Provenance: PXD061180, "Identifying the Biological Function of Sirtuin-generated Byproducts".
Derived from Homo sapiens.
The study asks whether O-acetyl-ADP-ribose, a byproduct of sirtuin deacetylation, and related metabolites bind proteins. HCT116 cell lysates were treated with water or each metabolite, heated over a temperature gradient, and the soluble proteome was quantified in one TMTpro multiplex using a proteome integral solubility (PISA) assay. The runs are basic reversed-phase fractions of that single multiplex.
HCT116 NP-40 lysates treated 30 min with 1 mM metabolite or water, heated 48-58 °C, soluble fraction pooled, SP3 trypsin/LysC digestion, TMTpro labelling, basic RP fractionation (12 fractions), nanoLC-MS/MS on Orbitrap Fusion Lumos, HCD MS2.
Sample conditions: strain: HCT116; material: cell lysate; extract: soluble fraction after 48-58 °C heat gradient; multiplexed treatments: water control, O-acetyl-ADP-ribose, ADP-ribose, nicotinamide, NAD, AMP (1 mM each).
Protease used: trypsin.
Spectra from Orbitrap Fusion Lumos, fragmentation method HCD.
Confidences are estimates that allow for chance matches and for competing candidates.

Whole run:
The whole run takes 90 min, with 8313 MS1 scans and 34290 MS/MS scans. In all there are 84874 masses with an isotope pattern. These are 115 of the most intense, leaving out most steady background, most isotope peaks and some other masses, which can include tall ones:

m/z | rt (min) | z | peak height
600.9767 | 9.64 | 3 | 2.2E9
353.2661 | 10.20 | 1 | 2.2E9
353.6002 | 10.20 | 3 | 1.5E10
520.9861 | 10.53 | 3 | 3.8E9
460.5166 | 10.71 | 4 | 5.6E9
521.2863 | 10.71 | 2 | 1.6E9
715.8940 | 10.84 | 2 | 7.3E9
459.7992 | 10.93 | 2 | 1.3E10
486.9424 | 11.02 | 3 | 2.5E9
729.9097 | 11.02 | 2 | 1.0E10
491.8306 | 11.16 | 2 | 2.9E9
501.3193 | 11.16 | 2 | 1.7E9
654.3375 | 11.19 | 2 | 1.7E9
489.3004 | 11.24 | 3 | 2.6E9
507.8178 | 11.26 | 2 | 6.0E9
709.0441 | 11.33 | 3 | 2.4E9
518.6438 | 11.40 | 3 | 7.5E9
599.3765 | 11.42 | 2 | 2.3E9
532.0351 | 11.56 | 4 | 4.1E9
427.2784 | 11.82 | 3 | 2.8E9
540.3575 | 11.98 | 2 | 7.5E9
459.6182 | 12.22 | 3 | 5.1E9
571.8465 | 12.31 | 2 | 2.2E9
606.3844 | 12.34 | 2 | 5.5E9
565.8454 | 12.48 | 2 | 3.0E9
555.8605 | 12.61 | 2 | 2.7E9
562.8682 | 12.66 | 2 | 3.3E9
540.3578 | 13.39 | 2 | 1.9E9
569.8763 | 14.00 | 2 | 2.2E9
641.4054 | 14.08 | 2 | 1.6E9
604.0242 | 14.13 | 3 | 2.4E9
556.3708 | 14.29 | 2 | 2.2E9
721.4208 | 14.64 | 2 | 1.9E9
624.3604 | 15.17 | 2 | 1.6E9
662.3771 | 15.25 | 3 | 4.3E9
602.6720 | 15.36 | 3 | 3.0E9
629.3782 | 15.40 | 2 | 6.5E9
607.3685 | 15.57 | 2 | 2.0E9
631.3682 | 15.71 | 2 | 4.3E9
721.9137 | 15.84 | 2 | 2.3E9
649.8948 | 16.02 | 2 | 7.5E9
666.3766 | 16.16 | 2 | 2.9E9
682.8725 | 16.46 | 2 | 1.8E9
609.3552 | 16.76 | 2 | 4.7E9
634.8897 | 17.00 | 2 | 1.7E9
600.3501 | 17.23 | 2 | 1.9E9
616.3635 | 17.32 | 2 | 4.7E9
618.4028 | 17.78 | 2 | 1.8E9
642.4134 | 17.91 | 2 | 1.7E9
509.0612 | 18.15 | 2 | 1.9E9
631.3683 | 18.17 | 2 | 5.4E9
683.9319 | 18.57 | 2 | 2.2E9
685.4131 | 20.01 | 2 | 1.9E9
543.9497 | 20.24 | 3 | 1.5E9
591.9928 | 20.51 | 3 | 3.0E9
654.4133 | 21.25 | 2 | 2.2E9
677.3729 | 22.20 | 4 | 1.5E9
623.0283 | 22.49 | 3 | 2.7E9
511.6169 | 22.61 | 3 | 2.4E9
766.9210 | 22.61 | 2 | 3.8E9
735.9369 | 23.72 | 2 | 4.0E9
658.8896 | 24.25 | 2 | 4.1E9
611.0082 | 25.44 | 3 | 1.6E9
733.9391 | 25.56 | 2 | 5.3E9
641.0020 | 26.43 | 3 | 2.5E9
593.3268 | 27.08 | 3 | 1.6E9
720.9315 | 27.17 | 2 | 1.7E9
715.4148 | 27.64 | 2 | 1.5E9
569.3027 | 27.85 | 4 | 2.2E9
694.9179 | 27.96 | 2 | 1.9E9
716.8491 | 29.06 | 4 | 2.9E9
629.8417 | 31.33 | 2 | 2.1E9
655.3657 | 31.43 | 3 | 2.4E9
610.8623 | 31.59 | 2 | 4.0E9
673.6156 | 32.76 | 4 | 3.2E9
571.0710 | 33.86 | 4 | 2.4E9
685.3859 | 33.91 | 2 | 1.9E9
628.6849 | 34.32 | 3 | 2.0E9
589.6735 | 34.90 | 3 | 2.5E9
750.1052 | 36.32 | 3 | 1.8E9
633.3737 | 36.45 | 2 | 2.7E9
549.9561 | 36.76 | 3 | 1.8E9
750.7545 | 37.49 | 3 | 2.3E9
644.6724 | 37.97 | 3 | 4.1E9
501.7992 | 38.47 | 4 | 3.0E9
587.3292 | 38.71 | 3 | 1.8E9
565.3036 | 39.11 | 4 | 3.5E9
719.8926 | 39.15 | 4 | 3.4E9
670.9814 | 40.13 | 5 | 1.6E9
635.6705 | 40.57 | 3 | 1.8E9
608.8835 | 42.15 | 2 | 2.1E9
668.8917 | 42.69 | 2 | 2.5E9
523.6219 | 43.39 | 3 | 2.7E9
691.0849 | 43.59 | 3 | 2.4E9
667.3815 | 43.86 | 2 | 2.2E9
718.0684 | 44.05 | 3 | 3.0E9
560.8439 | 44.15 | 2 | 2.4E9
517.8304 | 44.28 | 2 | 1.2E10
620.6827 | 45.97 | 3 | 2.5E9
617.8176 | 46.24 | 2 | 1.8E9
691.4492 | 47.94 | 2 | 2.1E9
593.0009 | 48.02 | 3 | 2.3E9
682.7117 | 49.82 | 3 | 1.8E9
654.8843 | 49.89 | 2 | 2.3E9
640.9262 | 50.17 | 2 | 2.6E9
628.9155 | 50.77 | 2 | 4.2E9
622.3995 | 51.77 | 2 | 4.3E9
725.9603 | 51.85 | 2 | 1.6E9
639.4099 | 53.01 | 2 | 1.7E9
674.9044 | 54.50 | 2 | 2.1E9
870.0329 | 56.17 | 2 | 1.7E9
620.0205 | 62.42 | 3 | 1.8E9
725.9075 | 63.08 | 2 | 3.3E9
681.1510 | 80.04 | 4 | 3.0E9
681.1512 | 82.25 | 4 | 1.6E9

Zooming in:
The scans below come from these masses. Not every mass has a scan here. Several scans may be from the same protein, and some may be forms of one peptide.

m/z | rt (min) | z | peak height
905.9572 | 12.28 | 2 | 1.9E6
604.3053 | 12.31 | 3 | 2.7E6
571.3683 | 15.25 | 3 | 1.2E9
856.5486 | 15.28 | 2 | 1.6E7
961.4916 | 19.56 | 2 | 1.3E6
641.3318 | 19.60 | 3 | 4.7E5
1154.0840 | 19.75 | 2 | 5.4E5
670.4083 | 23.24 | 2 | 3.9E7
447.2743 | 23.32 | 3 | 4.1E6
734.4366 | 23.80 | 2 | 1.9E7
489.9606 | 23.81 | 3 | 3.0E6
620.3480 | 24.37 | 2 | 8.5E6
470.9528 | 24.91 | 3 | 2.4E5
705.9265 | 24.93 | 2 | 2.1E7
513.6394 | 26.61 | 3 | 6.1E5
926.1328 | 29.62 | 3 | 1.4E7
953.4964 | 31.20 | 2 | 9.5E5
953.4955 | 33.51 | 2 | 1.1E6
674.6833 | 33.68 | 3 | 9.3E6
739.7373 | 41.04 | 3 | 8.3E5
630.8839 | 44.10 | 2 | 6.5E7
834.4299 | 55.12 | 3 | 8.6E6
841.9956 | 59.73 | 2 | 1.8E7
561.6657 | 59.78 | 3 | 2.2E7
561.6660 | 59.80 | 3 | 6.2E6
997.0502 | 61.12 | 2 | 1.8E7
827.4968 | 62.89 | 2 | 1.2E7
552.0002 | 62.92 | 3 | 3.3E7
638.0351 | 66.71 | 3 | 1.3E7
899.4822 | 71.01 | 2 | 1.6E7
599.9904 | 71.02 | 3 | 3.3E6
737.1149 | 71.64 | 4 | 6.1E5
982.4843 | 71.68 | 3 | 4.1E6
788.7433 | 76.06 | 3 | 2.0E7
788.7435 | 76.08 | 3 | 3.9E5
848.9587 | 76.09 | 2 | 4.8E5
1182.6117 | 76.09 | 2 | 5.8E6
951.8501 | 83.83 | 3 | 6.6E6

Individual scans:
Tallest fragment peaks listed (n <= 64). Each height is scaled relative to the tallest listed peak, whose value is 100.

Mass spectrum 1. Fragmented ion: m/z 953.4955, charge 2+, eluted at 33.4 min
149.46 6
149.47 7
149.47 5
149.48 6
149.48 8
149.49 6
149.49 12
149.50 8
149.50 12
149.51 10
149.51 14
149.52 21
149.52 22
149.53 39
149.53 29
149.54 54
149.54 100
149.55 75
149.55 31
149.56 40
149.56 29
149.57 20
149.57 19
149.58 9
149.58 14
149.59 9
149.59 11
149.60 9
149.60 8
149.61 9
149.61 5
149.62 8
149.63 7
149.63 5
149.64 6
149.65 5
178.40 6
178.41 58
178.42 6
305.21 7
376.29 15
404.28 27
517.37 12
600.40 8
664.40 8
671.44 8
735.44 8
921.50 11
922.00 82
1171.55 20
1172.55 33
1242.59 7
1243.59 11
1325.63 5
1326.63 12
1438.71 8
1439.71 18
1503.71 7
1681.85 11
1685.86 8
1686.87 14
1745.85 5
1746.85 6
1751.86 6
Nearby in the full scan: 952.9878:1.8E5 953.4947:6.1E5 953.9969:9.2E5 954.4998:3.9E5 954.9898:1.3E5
Annotated peaks:
y10 1171.55
y11 1242.59
b1 404.28
b2 517.37
b3 664.40
b4 735.44
y12-CH4SO 1325.63
y13-CH4SO 1438.71
b3-CH4SO 600.40
b4-CH4SO 671.44
a1 376.29
parent-CH4SO^2+ 921.50
cleaved tag 305.21
Putative IDs:
1. [TMTpro]-VLM[Oxidation]APPSMVNNEQR 0.90

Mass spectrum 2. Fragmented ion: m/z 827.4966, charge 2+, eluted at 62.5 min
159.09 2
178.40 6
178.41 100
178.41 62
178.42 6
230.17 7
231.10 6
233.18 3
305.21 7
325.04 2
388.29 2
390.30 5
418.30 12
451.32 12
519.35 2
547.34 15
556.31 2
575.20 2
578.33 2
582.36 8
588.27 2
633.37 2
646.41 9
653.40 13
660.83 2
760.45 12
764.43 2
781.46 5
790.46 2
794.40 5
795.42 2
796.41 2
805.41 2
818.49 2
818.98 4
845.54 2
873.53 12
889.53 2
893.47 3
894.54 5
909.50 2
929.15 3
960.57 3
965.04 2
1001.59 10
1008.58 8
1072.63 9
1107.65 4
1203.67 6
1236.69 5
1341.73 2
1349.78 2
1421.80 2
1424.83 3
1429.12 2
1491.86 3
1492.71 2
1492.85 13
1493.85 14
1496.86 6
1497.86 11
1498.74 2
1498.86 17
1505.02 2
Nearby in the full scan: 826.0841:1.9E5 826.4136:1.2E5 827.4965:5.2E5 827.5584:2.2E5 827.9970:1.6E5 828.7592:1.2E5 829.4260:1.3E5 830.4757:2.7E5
Annotated peaks:
y1 451.32
y2 582.36
y3 653.40
y4 781.46
y5 894.54
y6 1008.58
y7 1107.65
y8 1236.69
b1 418.30
b2 547.34
b3 646.41
b4 760.45
b5 873.53
b6 1001.59
b7 1072.63
b8 1203.67
y4-NH3 764.43
a1 390.30
a2 519.35
a5 845.54
parent-H2O^2+ 818.49
parent-NH3^2+ 818.98
cleaved tag 305.21
Putative IDs:
1. [TMTpro]-LEVNLQAMK[TMTpro] 0.99

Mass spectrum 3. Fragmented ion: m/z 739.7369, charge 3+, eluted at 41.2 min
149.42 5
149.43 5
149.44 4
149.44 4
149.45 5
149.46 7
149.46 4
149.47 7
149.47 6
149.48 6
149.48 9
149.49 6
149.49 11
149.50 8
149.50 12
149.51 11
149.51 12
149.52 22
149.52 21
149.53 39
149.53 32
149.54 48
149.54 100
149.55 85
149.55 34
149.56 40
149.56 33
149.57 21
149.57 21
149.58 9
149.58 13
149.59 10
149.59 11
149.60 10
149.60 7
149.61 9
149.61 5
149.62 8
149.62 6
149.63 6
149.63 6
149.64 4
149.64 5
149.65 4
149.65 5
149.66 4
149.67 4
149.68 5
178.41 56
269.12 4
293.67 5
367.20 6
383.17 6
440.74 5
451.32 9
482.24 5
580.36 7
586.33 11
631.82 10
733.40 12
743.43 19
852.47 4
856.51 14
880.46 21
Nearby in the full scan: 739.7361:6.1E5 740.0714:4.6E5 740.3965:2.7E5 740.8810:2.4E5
Annotated peaks:
y1 451.32
y2 580.36
y3 743.43
y4 856.51
b3 586.33
b3^2+ 293.67
b4 733.40
b4^2+ 367.20
b5 880.46
b5^2+ 440.74
b9^2+ 631.82
a5 852.47
Putative IDs:
1. [TMTpro]-GSHFFPGNNVIYEK[TMTpro] 0.90

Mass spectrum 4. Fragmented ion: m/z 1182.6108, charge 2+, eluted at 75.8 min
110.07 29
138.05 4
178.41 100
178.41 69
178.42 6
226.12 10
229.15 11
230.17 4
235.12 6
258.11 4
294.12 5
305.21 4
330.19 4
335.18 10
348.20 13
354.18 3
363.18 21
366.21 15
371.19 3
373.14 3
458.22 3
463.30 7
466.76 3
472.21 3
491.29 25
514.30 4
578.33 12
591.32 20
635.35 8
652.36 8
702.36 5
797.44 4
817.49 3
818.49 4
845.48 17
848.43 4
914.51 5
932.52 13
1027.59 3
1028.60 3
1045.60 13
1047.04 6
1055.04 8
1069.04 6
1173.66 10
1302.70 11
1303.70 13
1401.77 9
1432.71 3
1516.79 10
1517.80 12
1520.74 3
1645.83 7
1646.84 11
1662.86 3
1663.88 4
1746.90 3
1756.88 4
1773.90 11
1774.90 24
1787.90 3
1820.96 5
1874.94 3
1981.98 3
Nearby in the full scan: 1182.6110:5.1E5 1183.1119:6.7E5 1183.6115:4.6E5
Annotated peaks:
y2 229.15
y3 366.21
y5 591.32
y7 848.43
y12 1432.71
b1 491.29
b2 578.33
b3 635.35
b5 845.48
b6 932.52
b7 1045.60
b8 1173.66
b9 1302.70
b10 1401.77
b11 1516.79
b12 1645.83
b13 1773.90
y3-H2O 348.20
y6-NH3 702.36
b6-H2O 914.51
b7-H2O 1027.59
b13-NH3 1756.88
b15-NH3 1981.98
a1 463.30
a5 817.49
internal QPQ 354.18
internal PQH 363.18
internal LQE 371.19
internal DEQ 373.14
internal SLQE 458.22
internal QEVD 472.21
immonium H 110.07
cleaved tag 305.21
b7-H2O iso1 1028.60
b9 iso1 1303.70
b11 iso1 1517.80
b12 iso1 1646.84
Putative IDs:
1. [TMTpro]-WSGPLSLQEVDEQPQHPL 0.99

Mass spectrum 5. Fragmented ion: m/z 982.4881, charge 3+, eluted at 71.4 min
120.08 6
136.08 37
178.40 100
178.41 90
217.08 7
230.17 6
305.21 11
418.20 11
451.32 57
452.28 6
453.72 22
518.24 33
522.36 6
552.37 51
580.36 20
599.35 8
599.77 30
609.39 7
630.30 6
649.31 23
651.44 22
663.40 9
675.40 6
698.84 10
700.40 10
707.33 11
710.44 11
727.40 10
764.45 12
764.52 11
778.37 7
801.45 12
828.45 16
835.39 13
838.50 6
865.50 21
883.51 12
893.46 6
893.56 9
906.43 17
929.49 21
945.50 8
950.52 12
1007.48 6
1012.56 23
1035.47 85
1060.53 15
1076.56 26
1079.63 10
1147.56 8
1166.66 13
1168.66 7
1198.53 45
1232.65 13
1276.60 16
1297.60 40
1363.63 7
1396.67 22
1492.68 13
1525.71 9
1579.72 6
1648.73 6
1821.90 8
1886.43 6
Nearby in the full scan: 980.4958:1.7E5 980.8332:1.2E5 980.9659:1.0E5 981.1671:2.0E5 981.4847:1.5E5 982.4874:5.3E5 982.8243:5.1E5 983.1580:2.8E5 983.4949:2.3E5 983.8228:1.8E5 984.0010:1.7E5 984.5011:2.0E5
Annotated peaks:
y1 451.32
y2 552.37
y3 651.44
y4 764.52
y5 893.56
y7 1079.63
y8 1166.66
y11^2+ 727.40
b1 452.28
b2 599.35
b3 700.40
b4 801.45
b6 945.50
b7 1060.53
b8 1147.56
b9 1276.60
b10 1363.63
b11 1492.68
b12 1579.72
b13-H2O 1648.73
immonium F 120.08
cleaved tag 305.21
Putative IDs:
1. [TMTpro]-FFTTGSDSESESSLSGEELVTK[TMTpro] 0.90

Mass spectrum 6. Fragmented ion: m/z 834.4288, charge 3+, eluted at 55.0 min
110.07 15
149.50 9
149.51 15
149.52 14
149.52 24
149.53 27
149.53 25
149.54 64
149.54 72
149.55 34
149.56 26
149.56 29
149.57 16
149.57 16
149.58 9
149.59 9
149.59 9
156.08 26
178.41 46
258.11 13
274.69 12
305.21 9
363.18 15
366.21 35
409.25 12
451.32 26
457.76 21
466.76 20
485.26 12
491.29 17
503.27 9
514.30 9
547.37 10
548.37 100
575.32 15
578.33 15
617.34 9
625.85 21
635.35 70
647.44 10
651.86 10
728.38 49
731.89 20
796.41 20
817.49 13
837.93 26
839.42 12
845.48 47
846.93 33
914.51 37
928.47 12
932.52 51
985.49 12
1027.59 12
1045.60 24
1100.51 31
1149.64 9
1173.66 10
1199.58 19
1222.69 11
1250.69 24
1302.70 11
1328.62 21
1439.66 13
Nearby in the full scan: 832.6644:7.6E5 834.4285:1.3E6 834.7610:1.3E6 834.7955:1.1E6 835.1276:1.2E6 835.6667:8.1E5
Against scan 4, the neutral mass is about 137.06 Da heavier. The peaks in common include scan 4's b1, b2, b3, b5, b6, b7, b8 and b9. Shifted by that mass: that scan's y2 to 366.21 (y3 here), y3 to 503.27 (y4 here), y5 to 728.38 (y6 here), y7 to 985.49 (y8 here).
Annotated peaks:
y1 156.08
y3 366.21
y4 503.27
y6 728.38
y8 985.49
y9 1100.51
y10 1199.58
y11 1328.62
b1 491.29
b2 578.33
b3 635.35
b5 845.48
b6 932.52
b7 1045.60
b8 1173.66
b9 1302.70
y4-H2O 485.26
y7-NH3 839.42
y12-NH3 1439.66
b3-H2O 617.34
b6-H2O 914.51
b7-H2O 1027.59
a5 817.49
internal PQH 363.18
immonium H 110.07
cleaved tag 305.21
Putative IDs:
1. [TMTpro]-WSGPLSLQEVDEQPQHPLH 0.99

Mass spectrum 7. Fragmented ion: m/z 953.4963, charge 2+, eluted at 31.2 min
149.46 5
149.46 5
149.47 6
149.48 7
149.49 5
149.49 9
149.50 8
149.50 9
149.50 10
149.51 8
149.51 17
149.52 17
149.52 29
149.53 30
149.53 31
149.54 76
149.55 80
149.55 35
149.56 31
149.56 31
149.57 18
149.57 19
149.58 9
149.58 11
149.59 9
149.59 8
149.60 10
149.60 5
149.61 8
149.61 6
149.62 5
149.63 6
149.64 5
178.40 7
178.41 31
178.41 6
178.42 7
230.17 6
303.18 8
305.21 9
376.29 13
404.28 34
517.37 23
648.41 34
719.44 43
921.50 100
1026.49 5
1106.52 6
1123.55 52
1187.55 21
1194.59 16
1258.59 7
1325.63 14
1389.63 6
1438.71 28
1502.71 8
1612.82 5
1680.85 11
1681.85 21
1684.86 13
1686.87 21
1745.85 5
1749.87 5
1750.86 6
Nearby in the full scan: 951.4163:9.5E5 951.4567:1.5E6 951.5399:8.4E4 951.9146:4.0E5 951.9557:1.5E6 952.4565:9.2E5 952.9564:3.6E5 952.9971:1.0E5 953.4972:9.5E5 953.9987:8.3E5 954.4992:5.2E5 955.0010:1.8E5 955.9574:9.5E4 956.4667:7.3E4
Annotated peaks:
y2 303.18
y10 1187.55
y11 1258.59
y12 1389.63
y13 1502.71
b1 404.28
b2 517.37
b3 648.41
b4 719.44
y9-CH4SO 1026.49
y10-CH4SO 1123.55
y11-CH4SO 1194.59
y12-CH4SO 1325.63
y13-CH4SO 1438.71
a1 376.29
parent-CH4SO^2+ 921.50
cleaved tag 305.21
Putative IDs:
1. [TMTpro]-VLMAPPSM[Oxidation]VNNEQR 0.90

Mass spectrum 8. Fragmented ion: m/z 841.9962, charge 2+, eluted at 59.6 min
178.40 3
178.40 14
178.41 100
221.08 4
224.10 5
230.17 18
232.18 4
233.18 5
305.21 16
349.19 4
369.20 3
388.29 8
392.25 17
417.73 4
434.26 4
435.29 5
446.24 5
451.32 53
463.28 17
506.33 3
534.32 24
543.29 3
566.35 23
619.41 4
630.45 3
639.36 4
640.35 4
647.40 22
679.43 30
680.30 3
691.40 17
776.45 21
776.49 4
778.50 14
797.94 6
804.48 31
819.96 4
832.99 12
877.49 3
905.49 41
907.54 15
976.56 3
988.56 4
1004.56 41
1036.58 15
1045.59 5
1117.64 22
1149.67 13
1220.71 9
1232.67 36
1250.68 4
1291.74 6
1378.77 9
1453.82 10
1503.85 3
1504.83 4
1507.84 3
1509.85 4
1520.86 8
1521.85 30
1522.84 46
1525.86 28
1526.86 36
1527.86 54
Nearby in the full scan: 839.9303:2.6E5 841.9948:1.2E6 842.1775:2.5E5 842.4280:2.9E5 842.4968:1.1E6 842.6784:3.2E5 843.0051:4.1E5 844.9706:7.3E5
Annotated peaks:
y1 451.32
y2 566.35
y3 679.43
y4 778.50
y5 907.54
y6 1036.58
y7 1149.67
y8 1220.71
y9 1291.74
b1 392.25
b2 463.28
b3 534.32
b4 647.40
b5 776.45
b6 905.49
b7 1004.56
b8 1117.64
b9 1232.67
a2 435.29
a3 506.33
a4 619.41
a6 877.49
a7 976.56
parent-H2O^2+ 832.99
cleaved tag 305.21
Putative IDs:
1. [TMTpro]-SAALEEVLDK[TMTpro] 0.99

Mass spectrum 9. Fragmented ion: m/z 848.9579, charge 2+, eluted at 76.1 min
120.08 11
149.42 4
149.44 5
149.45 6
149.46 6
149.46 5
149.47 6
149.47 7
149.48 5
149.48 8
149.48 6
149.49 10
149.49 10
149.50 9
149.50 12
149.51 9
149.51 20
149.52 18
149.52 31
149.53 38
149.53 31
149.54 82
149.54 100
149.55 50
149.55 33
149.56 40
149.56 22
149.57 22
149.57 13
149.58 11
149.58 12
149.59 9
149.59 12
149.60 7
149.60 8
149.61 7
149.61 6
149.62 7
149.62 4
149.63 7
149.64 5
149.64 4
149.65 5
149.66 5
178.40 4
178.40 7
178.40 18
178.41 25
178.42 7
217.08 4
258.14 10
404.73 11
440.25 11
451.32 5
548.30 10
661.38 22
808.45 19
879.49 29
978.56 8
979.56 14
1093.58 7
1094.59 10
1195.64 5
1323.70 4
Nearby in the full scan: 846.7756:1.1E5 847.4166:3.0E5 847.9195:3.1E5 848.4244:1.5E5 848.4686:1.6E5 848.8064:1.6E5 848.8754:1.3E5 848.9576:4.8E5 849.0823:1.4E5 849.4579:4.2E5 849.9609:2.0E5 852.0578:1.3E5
Annotated peaks:
b2 548.30
b3 661.38
b4 808.45
b5 879.49
b6 978.56
b7 1093.58
y3-H2O 258.14
immonium F 120.08
Putative IDs:
1. [TMTpro]-QDLFAVDTQVGTV 0.75

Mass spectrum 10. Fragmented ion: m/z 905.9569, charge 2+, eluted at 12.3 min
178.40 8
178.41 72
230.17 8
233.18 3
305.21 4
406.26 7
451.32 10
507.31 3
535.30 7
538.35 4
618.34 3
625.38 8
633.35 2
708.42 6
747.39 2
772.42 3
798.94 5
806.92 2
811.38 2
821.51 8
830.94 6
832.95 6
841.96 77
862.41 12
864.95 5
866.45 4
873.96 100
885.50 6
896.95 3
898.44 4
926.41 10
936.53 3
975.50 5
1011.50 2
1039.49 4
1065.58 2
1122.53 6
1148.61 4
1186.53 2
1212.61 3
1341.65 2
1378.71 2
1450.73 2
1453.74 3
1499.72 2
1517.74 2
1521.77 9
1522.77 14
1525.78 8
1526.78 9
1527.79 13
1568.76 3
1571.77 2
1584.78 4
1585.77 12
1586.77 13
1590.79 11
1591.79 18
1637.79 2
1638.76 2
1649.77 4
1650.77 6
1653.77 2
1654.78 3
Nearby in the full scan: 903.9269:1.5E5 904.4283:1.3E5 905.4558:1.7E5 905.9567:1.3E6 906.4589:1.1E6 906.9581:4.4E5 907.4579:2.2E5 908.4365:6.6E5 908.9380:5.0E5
Annotated peaks:
y1 451.32
y2 538.35
y3 625.38
y4 772.42
y5 885.50
b1 406.26
b2 535.30
b4 811.38
b5 926.41
b6 1039.49
b7 1186.53
y4-CH4SO 708.42
y5-CH4SO 821.51
y6-CH4SO 936.53
y7-CH4SO 1065.58
y8-CH4SO 1212.61
y9-CH4SO 1341.65
b3-CH4SO 618.34
b4-CH4SO 747.39
b5-CH4SO 862.41
b6-CH4SO 975.50
b7-CH4SO 1122.53
a2 507.31
a6 1011.50
parent-CH4SO^2+ 873.96
parent-H2O^2+ 896.95
cleaved tag 305.21
Putative IDs:
1. [TMTpro]-TEM[Oxidation]EDLM[Oxidation]SSK[TMTpro] 0.90

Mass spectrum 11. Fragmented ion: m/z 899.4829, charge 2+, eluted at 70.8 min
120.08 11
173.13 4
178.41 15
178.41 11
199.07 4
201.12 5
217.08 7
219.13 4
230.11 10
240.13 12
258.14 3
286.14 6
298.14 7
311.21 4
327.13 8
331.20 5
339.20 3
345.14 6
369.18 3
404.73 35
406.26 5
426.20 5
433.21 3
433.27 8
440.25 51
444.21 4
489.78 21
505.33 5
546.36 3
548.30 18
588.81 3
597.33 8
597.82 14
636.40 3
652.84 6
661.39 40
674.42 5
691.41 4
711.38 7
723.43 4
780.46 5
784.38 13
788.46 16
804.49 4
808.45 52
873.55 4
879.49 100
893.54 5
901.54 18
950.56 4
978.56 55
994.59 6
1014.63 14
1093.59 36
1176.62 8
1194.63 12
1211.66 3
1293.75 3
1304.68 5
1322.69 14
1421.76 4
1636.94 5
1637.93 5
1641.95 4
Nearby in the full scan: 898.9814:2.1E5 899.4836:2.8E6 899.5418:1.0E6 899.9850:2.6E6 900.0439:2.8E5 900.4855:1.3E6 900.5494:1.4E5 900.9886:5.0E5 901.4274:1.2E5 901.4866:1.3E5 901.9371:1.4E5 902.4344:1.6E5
Annotated peaks:
y2 219.13
b1 433.27
b2 548.30
b3 661.39
b4 808.45
b5 879.49
b6 978.56
b7 1093.59
b8 1194.63
b9 1322.69
b10 1421.76
y2-H2O 201.12
b8-H2O 1176.62
b9-H2O 1304.68
a4 780.46
a6 950.56
internal DT-H2O 199.07
internal DT 217.08
internal TQ 230.11
internal VGT-H2O 240.13
internal VGT 258.14
internal AVD 286.14
internal DTQ-H2O 327.13
internal DTQ 345.14
internal FAVD 433.21
internal VDTQ 444.21
immonium F 120.08
Putative IDs:
1. [TMTpro]-QDLFAVDTQVGTVT 0.99

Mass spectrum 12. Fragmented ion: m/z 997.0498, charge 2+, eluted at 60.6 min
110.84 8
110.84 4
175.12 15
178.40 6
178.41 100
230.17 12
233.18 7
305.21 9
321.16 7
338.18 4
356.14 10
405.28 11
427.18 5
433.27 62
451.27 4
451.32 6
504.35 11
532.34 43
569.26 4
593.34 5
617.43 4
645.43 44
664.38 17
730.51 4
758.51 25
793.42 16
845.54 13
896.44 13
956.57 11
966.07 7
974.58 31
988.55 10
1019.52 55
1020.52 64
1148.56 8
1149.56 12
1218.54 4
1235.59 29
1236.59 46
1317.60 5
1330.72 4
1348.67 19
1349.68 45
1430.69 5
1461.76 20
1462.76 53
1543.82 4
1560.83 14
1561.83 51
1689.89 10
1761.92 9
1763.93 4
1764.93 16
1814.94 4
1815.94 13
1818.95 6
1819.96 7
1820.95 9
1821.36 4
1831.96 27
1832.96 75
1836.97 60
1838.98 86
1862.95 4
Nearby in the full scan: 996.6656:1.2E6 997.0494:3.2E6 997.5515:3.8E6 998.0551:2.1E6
Annotated peaks:
y1 175.12
y2 338.18
y3 451.27
y5 593.34
y6 664.38
y7 793.42
y9 1019.52
y10 1148.56
y11 1235.59
y12 1348.67
y13 1461.76
y14 1560.83
b1 433.27
b2 532.34
b3 645.43
b4 758.51
b5 845.54
b6 974.58
y2-NH3 321.16
b6-H2O 956.57
a1 405.28
a2 504.35
a3 617.43
a4 730.51
parent-NH3^2+ 988.55
internal EPE 356.14
internal PEEA 427.18
internal PEEAAA 569.26
cleaved tag 305.21
y9 iso1 1020.52
Putative IDs:
1. [TMTpro]-QVLLSEPEEAAALYR 0.99

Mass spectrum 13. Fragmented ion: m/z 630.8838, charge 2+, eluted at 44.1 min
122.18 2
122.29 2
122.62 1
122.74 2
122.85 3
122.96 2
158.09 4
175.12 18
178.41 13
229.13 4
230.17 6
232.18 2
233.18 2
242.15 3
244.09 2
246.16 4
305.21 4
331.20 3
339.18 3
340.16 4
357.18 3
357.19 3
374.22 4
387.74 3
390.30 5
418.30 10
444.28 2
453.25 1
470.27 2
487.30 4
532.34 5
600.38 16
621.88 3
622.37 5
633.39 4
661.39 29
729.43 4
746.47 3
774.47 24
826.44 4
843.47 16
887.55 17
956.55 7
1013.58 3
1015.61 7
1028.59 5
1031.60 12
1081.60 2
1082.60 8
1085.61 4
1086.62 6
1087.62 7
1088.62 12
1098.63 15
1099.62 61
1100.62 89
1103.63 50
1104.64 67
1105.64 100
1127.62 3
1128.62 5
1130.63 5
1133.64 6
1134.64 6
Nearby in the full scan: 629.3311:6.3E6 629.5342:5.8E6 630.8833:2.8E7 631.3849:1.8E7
Annotated peaks:
y1 175.12
y2 246.16
y3 374.22
y4 487.30
y5 600.38
y6 729.43
y7 843.47
b1 418.30
b2 532.34
b3 661.39
b4 774.47
b5 887.55
b6 1015.61
y1-NH3 158.09
y2-NH3 229.13
y3-NH3 357.19
y4-NH3 470.27
y7-NH3 826.44
a1 390.30
a3 633.39
a4 746.47
parent-H2O^2+ 621.88
parent-NH3^2+ 622.37
internal NEI 357.18
cleaved tag 305.21
Putative IDs:
1. [TMTpro]-LNEILQAR 0.99

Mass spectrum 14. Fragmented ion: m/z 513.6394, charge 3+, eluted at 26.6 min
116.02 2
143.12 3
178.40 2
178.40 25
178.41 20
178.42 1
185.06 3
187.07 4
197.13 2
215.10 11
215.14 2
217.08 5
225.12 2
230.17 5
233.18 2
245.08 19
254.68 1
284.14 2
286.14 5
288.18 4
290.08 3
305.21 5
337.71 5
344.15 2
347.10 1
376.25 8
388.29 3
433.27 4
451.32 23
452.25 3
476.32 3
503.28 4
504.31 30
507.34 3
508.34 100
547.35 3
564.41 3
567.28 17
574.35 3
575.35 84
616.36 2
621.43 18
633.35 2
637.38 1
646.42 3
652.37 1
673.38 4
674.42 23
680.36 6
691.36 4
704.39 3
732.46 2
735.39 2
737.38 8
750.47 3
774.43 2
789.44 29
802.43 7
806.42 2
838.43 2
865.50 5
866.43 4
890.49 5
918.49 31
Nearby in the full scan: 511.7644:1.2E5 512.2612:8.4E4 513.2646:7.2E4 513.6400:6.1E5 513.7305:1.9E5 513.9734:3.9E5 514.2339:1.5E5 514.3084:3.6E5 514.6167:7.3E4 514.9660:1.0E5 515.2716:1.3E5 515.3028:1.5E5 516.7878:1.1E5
Annotated peaks:
y1 451.32
y2 508.34
y2^2+ 254.68
y3 621.43
y4 750.47
y5 865.50
b1 376.25
b2 433.27
b3 504.31
b4 575.35
b5 674.42
b6 789.44
b7 918.49
y4-H2O 732.46
a3 476.32
a4 547.35
a5 646.42
a7 890.49
internal VD 215.10
internal DE-CO 217.08
internal DE 245.08
internal AVD 286.14
internal VDE 344.15
cleaved tag 305.21
Putative IDs:
1. [TMTpro]-AGAAVDELGK[TMTpro] 0.99

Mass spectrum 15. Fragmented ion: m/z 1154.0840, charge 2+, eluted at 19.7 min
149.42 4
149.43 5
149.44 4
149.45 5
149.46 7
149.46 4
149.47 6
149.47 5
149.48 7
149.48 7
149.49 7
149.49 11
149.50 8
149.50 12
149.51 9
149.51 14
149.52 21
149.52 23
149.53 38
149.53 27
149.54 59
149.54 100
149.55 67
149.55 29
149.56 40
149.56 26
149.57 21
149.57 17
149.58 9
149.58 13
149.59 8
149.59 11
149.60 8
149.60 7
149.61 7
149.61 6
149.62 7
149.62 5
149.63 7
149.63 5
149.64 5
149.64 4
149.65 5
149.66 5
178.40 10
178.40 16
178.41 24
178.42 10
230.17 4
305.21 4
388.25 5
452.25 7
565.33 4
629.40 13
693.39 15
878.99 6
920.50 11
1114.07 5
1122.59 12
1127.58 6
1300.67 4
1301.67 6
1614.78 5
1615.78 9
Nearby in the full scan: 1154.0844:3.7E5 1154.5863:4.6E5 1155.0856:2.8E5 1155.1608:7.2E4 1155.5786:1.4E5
Annotated peaks:
y5 920.50
y9 1300.67
y12 1614.78
b1 452.25
b2 565.33
b3 693.39
b3-CH4SO 629.40
cleaved tag 305.21
y9 iso1 1301.67
y12 iso1 1615.78
Putative IDs:
1. [TMTpro]-M[Oxidation]LQPC[Carbamidomethyl]GPPADK[TMTpro]PEEN 0.90

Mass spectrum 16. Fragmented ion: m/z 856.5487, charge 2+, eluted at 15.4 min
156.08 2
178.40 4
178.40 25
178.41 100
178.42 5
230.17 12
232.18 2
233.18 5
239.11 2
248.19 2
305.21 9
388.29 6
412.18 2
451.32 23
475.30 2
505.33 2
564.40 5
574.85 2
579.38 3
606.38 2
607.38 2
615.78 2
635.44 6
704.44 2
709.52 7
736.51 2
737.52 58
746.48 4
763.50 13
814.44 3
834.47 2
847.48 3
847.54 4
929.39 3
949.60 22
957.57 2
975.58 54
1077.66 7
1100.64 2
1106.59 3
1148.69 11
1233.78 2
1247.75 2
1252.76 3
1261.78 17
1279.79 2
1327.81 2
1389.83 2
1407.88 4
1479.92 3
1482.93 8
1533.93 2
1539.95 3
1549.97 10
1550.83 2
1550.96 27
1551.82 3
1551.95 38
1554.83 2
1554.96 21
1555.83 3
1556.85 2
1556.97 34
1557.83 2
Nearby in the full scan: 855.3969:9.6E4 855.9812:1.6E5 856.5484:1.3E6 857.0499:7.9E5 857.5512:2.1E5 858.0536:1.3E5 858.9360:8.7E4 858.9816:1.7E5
Annotated peaks:
y1 451.32
y2 564.40
y3 635.44
y4 763.50
y6 975.58
b1 737.52
b3 949.60
b4 1077.66
b5 1148.69
b5^2+ 574.85
b6 1261.78
y4-NH3 746.48
y6-H2O 957.57
a1 709.52
a6 1233.78
parent-H2O^2+ 847.54
internal PDQA 412.18
cleaved tag 305.21
Putative IDs:
1. [TMTpro]-K[TMTpro]PDQAIK[TMTpro] 0.95

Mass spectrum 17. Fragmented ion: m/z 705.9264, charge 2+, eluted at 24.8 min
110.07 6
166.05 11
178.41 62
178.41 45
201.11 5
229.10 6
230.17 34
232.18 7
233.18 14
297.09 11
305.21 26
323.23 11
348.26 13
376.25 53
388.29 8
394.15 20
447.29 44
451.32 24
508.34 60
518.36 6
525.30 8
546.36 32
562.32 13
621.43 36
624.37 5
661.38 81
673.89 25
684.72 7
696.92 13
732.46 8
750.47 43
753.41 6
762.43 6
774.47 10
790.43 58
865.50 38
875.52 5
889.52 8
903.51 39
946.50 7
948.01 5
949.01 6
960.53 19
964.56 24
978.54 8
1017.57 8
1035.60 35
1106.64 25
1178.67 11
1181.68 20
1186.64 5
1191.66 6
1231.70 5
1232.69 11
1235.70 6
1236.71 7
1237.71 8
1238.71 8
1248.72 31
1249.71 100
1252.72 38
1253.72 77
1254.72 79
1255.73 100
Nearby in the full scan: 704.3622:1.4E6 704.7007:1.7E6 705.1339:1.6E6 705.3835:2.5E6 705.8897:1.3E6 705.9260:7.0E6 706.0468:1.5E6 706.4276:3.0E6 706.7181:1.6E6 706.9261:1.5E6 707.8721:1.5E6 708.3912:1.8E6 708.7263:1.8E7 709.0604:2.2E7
Relative to scan 14, the neutral mass is about 128.06 Da lighter. The peaks in common include that scan's b1, y1, y2, y3, y4 and y5. Moved by the same mass: scan 14's b4 to 447.29 (b2 here), b5 to 546.36 (b3 here), b6 to 661.38 (b4 here), b7 to 790.43 (b5 here).
Annotated peaks:
y1 451.32
y2 508.34
y3 621.43
y4 750.47
y5 865.50
y6 964.56
y7 1035.60
b1 376.25
b2 447.29
b3 546.36
b4 661.38
b5 790.43
b6 903.51
b7 960.53
y4-H2O 732.46
a1 348.26
a3 518.36
a5 762.43
a6 875.52
parent-H2O^2+ 696.92
cleaved tag 305.21
Putative IDs:
1. [TMTpro]-AAVDELGK[TMTpro] 0.99

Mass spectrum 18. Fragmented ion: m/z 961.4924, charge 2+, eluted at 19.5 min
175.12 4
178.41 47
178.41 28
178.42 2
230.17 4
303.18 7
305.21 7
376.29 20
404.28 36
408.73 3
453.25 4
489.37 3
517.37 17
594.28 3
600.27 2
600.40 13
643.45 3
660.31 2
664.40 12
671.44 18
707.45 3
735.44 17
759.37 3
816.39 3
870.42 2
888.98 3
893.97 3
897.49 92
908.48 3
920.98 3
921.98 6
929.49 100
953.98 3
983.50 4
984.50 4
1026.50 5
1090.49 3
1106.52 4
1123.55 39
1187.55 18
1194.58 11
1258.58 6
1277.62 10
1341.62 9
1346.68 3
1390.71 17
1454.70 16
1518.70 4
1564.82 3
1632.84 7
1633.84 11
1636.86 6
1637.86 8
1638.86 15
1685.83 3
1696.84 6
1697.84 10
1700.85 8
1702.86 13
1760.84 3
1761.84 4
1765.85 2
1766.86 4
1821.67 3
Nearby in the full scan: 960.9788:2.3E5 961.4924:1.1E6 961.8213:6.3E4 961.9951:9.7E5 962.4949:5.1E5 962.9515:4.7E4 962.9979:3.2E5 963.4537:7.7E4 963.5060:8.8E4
Compared with scan 7, the neutral mass is about 15.99 Da heavier. Shared peaks include that scan's b1, b2, y2, y10 and y11. Moved by the same mass: scan 7's b3 to 664.40, b4 to 735.44, y13 to 1518.70.
Annotated peaks:
y1 175.12
y2 303.18
y5 660.31
y6 759.37
y9 1090.49
y10 1187.55
y10^2+ 594.28
y11 1258.58
y13 1518.70
b1 404.28
b2 517.37
b3 664.40
b4 735.44
y9-CH4SO 1026.50
y10-CH4SO 1123.55
y11-CH4SO 1194.58
y12-CH4SO 1341.62
y13-CH4SO 1454.70
b3-CH4SO 600.40
b4-CH4SO 671.44
a1 376.29
a2 489.37
a4 707.45
parent-CH4SO^2+ 929.49
cleaved tag 305.21
Putative IDs:
1. [TMTpro]-VLM[Oxidation]APPSM[Oxidation]VNNEQR 0.99

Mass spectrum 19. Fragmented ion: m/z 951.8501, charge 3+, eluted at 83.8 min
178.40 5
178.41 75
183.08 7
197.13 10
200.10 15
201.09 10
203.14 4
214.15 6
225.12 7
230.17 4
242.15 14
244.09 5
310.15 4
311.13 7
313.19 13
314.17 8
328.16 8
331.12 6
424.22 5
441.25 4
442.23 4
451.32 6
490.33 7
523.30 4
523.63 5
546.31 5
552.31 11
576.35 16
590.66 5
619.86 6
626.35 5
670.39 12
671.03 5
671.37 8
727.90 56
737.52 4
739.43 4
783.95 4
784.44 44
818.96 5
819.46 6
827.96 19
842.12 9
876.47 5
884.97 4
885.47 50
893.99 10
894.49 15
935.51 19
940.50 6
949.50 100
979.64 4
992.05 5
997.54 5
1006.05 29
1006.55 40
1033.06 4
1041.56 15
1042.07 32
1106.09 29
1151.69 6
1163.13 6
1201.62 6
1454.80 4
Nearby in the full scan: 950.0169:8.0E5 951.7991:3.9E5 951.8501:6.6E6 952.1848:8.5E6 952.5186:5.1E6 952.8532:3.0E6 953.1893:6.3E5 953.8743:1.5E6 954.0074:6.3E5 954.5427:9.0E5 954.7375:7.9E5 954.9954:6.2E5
Annotated peaks:
y2 203.14
b1 737.52
b3 979.64
b3^2+ 490.33
b5 1151.69
b5^2+ 576.35
b6^2+ 619.86
b7^2+ 670.39
b8 1454.80
b8^2+ 727.90
b9^2+ 784.44
b10^2+ 827.96
b11^2+ 885.47
b12^2+ 949.50
b13^2+ 1006.05
b14^2+ 1041.56
b15^2+ 1106.09
y3-H2O 313.19
y3-NH3 314.17
y6-NH3 626.35
b10-H2O^2+ 818.96
b10-NH3^2+ 819.46
b11-H2O^2+ 876.47
b12-H2O^2+ 940.50
b13-NH3^2+ 997.54
b14-NH3^2+ 1033.06
internal AE-H2O 183.08
internal QA 200.10
internal AE 201.09
internal QI-CO 214.15
internal QI 242.15
internal DQ 244.09
internal QAQ 328.16
internal SDQ 331.12
internal LQAQ 441.25
internal QIAE 442.23
b13^2+ iso1 1006.55
b14^2+ iso1 1042.07
Putative IDs:
1. [TMTpro]-K[TMTpro]LEGDSTDLSDQIAELQAQIA 0.98

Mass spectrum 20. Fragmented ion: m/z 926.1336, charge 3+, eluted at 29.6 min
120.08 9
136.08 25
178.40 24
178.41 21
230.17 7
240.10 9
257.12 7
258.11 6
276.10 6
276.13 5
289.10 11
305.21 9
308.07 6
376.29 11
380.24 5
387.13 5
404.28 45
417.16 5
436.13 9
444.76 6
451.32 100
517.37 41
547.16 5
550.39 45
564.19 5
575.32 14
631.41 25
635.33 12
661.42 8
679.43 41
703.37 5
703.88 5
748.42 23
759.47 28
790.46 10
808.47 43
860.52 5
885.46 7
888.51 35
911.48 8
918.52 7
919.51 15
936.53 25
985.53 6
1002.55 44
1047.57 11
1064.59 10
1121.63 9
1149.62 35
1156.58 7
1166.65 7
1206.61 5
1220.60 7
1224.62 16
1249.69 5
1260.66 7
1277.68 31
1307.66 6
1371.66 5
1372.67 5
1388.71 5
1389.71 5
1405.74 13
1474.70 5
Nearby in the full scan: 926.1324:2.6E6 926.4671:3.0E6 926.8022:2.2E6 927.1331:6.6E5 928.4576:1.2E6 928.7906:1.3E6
Annotated peaks:
y1 451.32
y2 550.39
y3 679.43
y4 808.47
y5 936.53
y6 1064.59
y7 1224.62
y8 1371.66
b1 404.28
b2 517.37
b3 631.41
b4 759.47
b5 888.51
b6 1002.55
b7 1149.62
b8 1277.68
b9 1405.74
y3-H2O 661.42
y4-H2O 790.46
y5-H2O 918.52
y5-NH3 919.51
y6-NH3 1047.57
y7-H2O 1206.61
y8-CH4SO 1307.66
b6-NH3 985.53
b8-NH3 1260.66
b9-NH3 1388.71
a1 376.29
a5 860.52
a7 1121.63
a8 1249.69
internal QE-H2O 240.10
internal QQ 257.12
internal QE 258.11
internal QM[Oxidation] 276.10
internal FQ 276.13
internal C[Carbamidomethyl]Q 289.10
internal M[Oxidation]C[Carbamidomethyl] 308.07
internal C[Carbamidomethyl]QQ 417.16
internal QM[Oxidation]C[Carbamidomethyl] 436.13
internal QQM[Oxidation]C[Carbamidomethyl] 564.19
immonium F 120.08
cleaved tag 305.21
y8 iso1 1372.67
b9-NH3 iso1 1389.71
Putative IDs:
1. [TMTpro]-VINQENFQQM[Oxidation]C[Carbamidomethyl]QQEEVK[TMTpro] 0.99

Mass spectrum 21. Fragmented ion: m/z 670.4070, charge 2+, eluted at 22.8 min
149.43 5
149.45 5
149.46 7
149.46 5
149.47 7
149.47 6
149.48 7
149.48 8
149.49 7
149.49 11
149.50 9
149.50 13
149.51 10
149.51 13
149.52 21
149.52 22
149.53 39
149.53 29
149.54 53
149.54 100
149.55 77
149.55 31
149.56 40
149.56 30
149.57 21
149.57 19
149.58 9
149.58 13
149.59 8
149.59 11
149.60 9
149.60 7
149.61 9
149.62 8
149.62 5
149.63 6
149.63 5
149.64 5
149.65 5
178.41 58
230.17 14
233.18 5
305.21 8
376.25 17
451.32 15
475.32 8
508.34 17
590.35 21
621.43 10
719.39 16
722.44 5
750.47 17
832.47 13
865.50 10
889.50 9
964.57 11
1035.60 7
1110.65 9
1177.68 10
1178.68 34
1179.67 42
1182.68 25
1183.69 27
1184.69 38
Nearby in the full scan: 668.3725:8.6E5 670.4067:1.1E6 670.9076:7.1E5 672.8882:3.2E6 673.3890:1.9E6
Relative to scan 17, the neutral mass is about 71.04 Da lighter. Shared peaks include scan 17's b1, y1, y2, y3, y4, y5 and y6. Shifted by that mass: that scan's b3 to 475.32 (b2 here), b4 to 590.35 (b3 here), b5 to 719.39 (b4 here), b6 to 832.47 (b5 here), b7 to 889.50 (b6 here).
Annotated peaks:
y1 451.32
y2 508.34
y3 621.43
y4 750.47
y5 865.50
y6 964.57
b1 376.25
b2 475.32
b3 590.35
b4 719.39
b5 832.47
b6 889.50
cleaved tag 305.21
Putative IDs:
1. [TMTpro]-AVDELGK[TMTpro] 0.90

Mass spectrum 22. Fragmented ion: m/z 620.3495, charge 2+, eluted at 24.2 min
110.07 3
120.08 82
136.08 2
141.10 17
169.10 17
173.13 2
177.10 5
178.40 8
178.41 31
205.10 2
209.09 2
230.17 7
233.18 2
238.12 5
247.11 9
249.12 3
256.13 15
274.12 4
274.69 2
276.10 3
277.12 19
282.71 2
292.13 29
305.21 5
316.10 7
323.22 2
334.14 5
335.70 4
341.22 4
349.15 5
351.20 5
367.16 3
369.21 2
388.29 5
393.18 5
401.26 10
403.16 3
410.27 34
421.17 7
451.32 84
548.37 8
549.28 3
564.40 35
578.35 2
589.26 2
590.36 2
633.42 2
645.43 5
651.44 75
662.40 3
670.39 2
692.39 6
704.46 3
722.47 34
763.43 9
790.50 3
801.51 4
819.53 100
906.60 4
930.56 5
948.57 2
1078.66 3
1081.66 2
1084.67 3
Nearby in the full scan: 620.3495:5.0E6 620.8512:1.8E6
Annotated peaks:
y1 451.32
y2 564.40
y3 651.44
y4 722.47
y5 819.53
y5^2+ 410.27
y6 948.57
b3 292.13
b4 421.17
b6 589.26
y3-H2O 633.42
y4-H2O 704.46
y5-H2O 801.51
y5-H2O^2+ 401.26
y6-H2O 930.56
b3-H2O 274.12
b4-H2O 403.16
a4 393.18
internal PA-CO 141.10
internal PA 169.10
internal GF-CO 177.10
internal GF 205.10
internal PAS-H2O 238.12
internal FE-CO 249.12
internal PAS 256.13
internal FE 277.12
internal GFE 334.14
internal PASL 369.21
immonium F 120.08
cleaved tag 305.21
Putative IDs:
1. SGFEPASLK[TMTpro] 0.99

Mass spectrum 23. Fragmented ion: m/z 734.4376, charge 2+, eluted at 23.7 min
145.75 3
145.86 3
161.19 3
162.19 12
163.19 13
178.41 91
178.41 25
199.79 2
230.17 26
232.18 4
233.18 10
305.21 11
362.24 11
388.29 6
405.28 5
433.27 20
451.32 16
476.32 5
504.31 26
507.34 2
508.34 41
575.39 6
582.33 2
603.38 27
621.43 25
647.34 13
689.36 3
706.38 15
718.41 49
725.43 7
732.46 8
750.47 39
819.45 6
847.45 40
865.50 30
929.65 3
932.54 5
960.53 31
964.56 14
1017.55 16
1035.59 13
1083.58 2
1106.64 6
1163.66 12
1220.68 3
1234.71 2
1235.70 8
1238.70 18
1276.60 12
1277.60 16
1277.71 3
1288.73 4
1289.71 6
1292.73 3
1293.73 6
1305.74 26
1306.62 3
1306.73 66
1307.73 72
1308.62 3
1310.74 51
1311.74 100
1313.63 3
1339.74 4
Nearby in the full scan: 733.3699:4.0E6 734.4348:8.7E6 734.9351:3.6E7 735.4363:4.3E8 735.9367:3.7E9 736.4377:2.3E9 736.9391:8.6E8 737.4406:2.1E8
Relative to scan 17, this peptide measures about 57.02 Da heavier. Shared peaks include scan 17's y1, y2, y3, y4, y5, y6 and y7. Moved by the same mass: that scan's b1 to 433.27 (b2 here), b2 to 504.31 (b3 here), b3 to 603.38 (b4 here), b4 to 718.41 (b5 here), b5 to 847.45 (b6 here).
Annotated peaks:
y1 451.32
y2 508.34
y3 621.43
y4 750.47
y5 865.50
y6 964.56
y7 1035.59
y8 1106.64
b1 362.24
b2 433.27
b3 504.31
b4 603.38
b5 718.41
b6 847.45
b7 960.53
b8 1017.55
y4-H2O 732.46
a2 405.28
a3 476.32
a4 575.39
a6 819.45
a7 932.54
parent-H2O^2+ 725.43
cleaved tag 305.21
Putative IDs:
1. [TMTpro]-GAAVDELGK[TMTpro] 0.99

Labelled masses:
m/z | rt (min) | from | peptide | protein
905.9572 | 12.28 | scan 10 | [TMTpro]-TEM[Oxidation]EDLM[Oxidation]SSK[TMTpro] | MYH9
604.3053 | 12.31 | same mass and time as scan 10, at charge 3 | [TMTpro]-TEM[Oxidation]EDLM[Oxidation]SSK[TMTpro] | MYH9
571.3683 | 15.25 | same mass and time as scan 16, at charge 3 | [TMTpro]-K[TMTpro]PDQAIK[TMTpro] | APEH
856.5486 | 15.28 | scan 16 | [TMTpro]-K[TMTpro]PDQAIK[TMTpro] | APEH
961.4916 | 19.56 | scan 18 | [TMTpro]-VLM[Oxidation]APPSM[Oxidation]VNNEQR | XPO4
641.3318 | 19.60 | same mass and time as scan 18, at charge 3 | [TMTpro]-VLM[Oxidation]APPSM[Oxidation]VNNEQR | XPO4
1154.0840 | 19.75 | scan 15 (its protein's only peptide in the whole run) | [TMTpro]-M[Oxidation]LQPC[Carbamidomethyl]GPPADK[TMTpro]PEEN | SF3B5 (rests on one peptide)
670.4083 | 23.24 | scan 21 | [TMTpro]-AVDELGK[TMTpro] | PEBP1 (or a close relative)
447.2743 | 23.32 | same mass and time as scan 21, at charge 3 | [TMTpro]-AVDELGK[TMTpro] | PEBP1 (or a close relative)
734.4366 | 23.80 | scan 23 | [TMTpro]-GAAVDELGK[TMTpro] | PEBP1
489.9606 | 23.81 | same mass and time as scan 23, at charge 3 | [TMTpro]-GAAVDELGK[TMTpro] | PEBP1
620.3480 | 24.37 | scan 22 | SGFEPASLK[TMTpro] | MYH9
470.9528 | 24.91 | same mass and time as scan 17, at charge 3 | [TMTpro]-AAVDELGK[TMTpro] | PEBP1
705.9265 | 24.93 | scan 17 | [TMTpro]-AAVDELGK[TMTpro] | PEBP1
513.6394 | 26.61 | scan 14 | [TMTpro]-AGAAVDELGK[TMTpro] | PEBP1
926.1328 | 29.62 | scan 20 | [TMTpro]-VINQENFQQM[Oxidation]C[Carbamidomethyl]QQEEVK[TMTpro] | XPO4
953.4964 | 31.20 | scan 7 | [TMTpro]-VLMAPPSM[Oxidation]VNNEQR | XPO4
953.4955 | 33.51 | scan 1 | [TMTpro]-VLM[Oxidation]APPSMVNNEQR | XPO4
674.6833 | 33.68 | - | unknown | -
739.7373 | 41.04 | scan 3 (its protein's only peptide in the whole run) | [TMTpro]-GSHFFPGNNVIYEK[TMTpro] | POF1B (rests on one peptide)
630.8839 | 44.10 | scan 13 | [TMTpro]-LNEILQAR | EIF3CL (or a close relative)
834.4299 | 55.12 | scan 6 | [TMTpro]-WSGPLSLQEVDEQPQHPLH | PEBP1
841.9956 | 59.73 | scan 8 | [TMTpro]-SAALEEVLDK[TMTpro] | XPO4
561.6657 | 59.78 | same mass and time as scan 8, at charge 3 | [TMTpro]-SAALEEVLDK[TMTpro] | XPO4
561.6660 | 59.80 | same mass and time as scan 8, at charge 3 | [TMTpro]-SAALEEVLDK[TMTpro] | XPO4
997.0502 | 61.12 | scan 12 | [TMTpro]-QVLLSEPEEAAALYR | APEH
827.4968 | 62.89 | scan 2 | [TMTpro]-LEVNLQAMK[TMTpro] | MYH9
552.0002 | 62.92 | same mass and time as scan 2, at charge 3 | [TMTpro]-LEVNLQAMK[TMTpro] | MYH9
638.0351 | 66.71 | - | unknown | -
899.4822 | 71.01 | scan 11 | [TMTpro]-QDLFAVDTQVGTVT | APEH
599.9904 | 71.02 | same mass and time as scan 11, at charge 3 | [TMTpro]-QDLFAVDTQVGTVT | APEH
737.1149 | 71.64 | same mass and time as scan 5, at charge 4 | [TMTpro]-FFTTGSDSESESSLSGEELVTK[TMTpro] | EIF3CL (or a close relative)
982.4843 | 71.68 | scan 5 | [TMTpro]-FFTTGSDSESESSLSGEELVTK[TMTpro] | EIF3CL (or a close relative)
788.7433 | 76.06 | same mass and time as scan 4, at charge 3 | [TMTpro]-WSGPLSLQEVDEQPQHPL | PEBP1
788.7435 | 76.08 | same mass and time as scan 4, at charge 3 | [TMTpro]-WSGPLSLQEVDEQPQHPL | PEBP1
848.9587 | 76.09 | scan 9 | [TMTpro]-QDLFAVDTQVGTV (uncertain) | APEH, if the peptide is right
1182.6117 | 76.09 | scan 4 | [TMTpro]-WSGPLSLQEVDEQPQHPL | PEBP1
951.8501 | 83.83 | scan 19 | [TMTpro]-K[TMTpro]LEGDSTDLSDQIAELQAQIA | MYH9

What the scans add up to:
- Scans 1, 7, 8, 18 and 20: 3 peptides of Exportin-4 (XPO4, Q9C0E2). These scans cover residues 21-34, 385-394 and 786-802 of its 1151 residues.
- Scans 2, 10, 19 and 22: 4 peptides of Myosin-9 (MYH9, P35579). These scans cover residues 39-47, 1052-1072, 1504-1513 and 1558-1566 of its 1960 residues.
- Scans 4, 6, 14, 17, 21 and 23: 6 peptides of Phosphatidylethanolamine-binding protein 1 (PEBP1, P30086). These scans cover residues 8-26 and 30-39 of its 187 residues. 1 of the peptides could also come from a close relative.
- Scans 5 and 13: 2 peptides of Eukaryotic translation initiation factor 3 subunit C-like protein (EIF3CL, B5ME19). These scans cover residues 4-25 and 334-341 of its 914 residues. Each could also come from a close relative.
- Scans 11, 12 and 16: 3 peptides of Acylamino-acid-releasing enzyme (APEH, P13798). These scans cover residues 4-18, 196-202 and 386-399 of its 732 residues. Scan 9 may belong here too.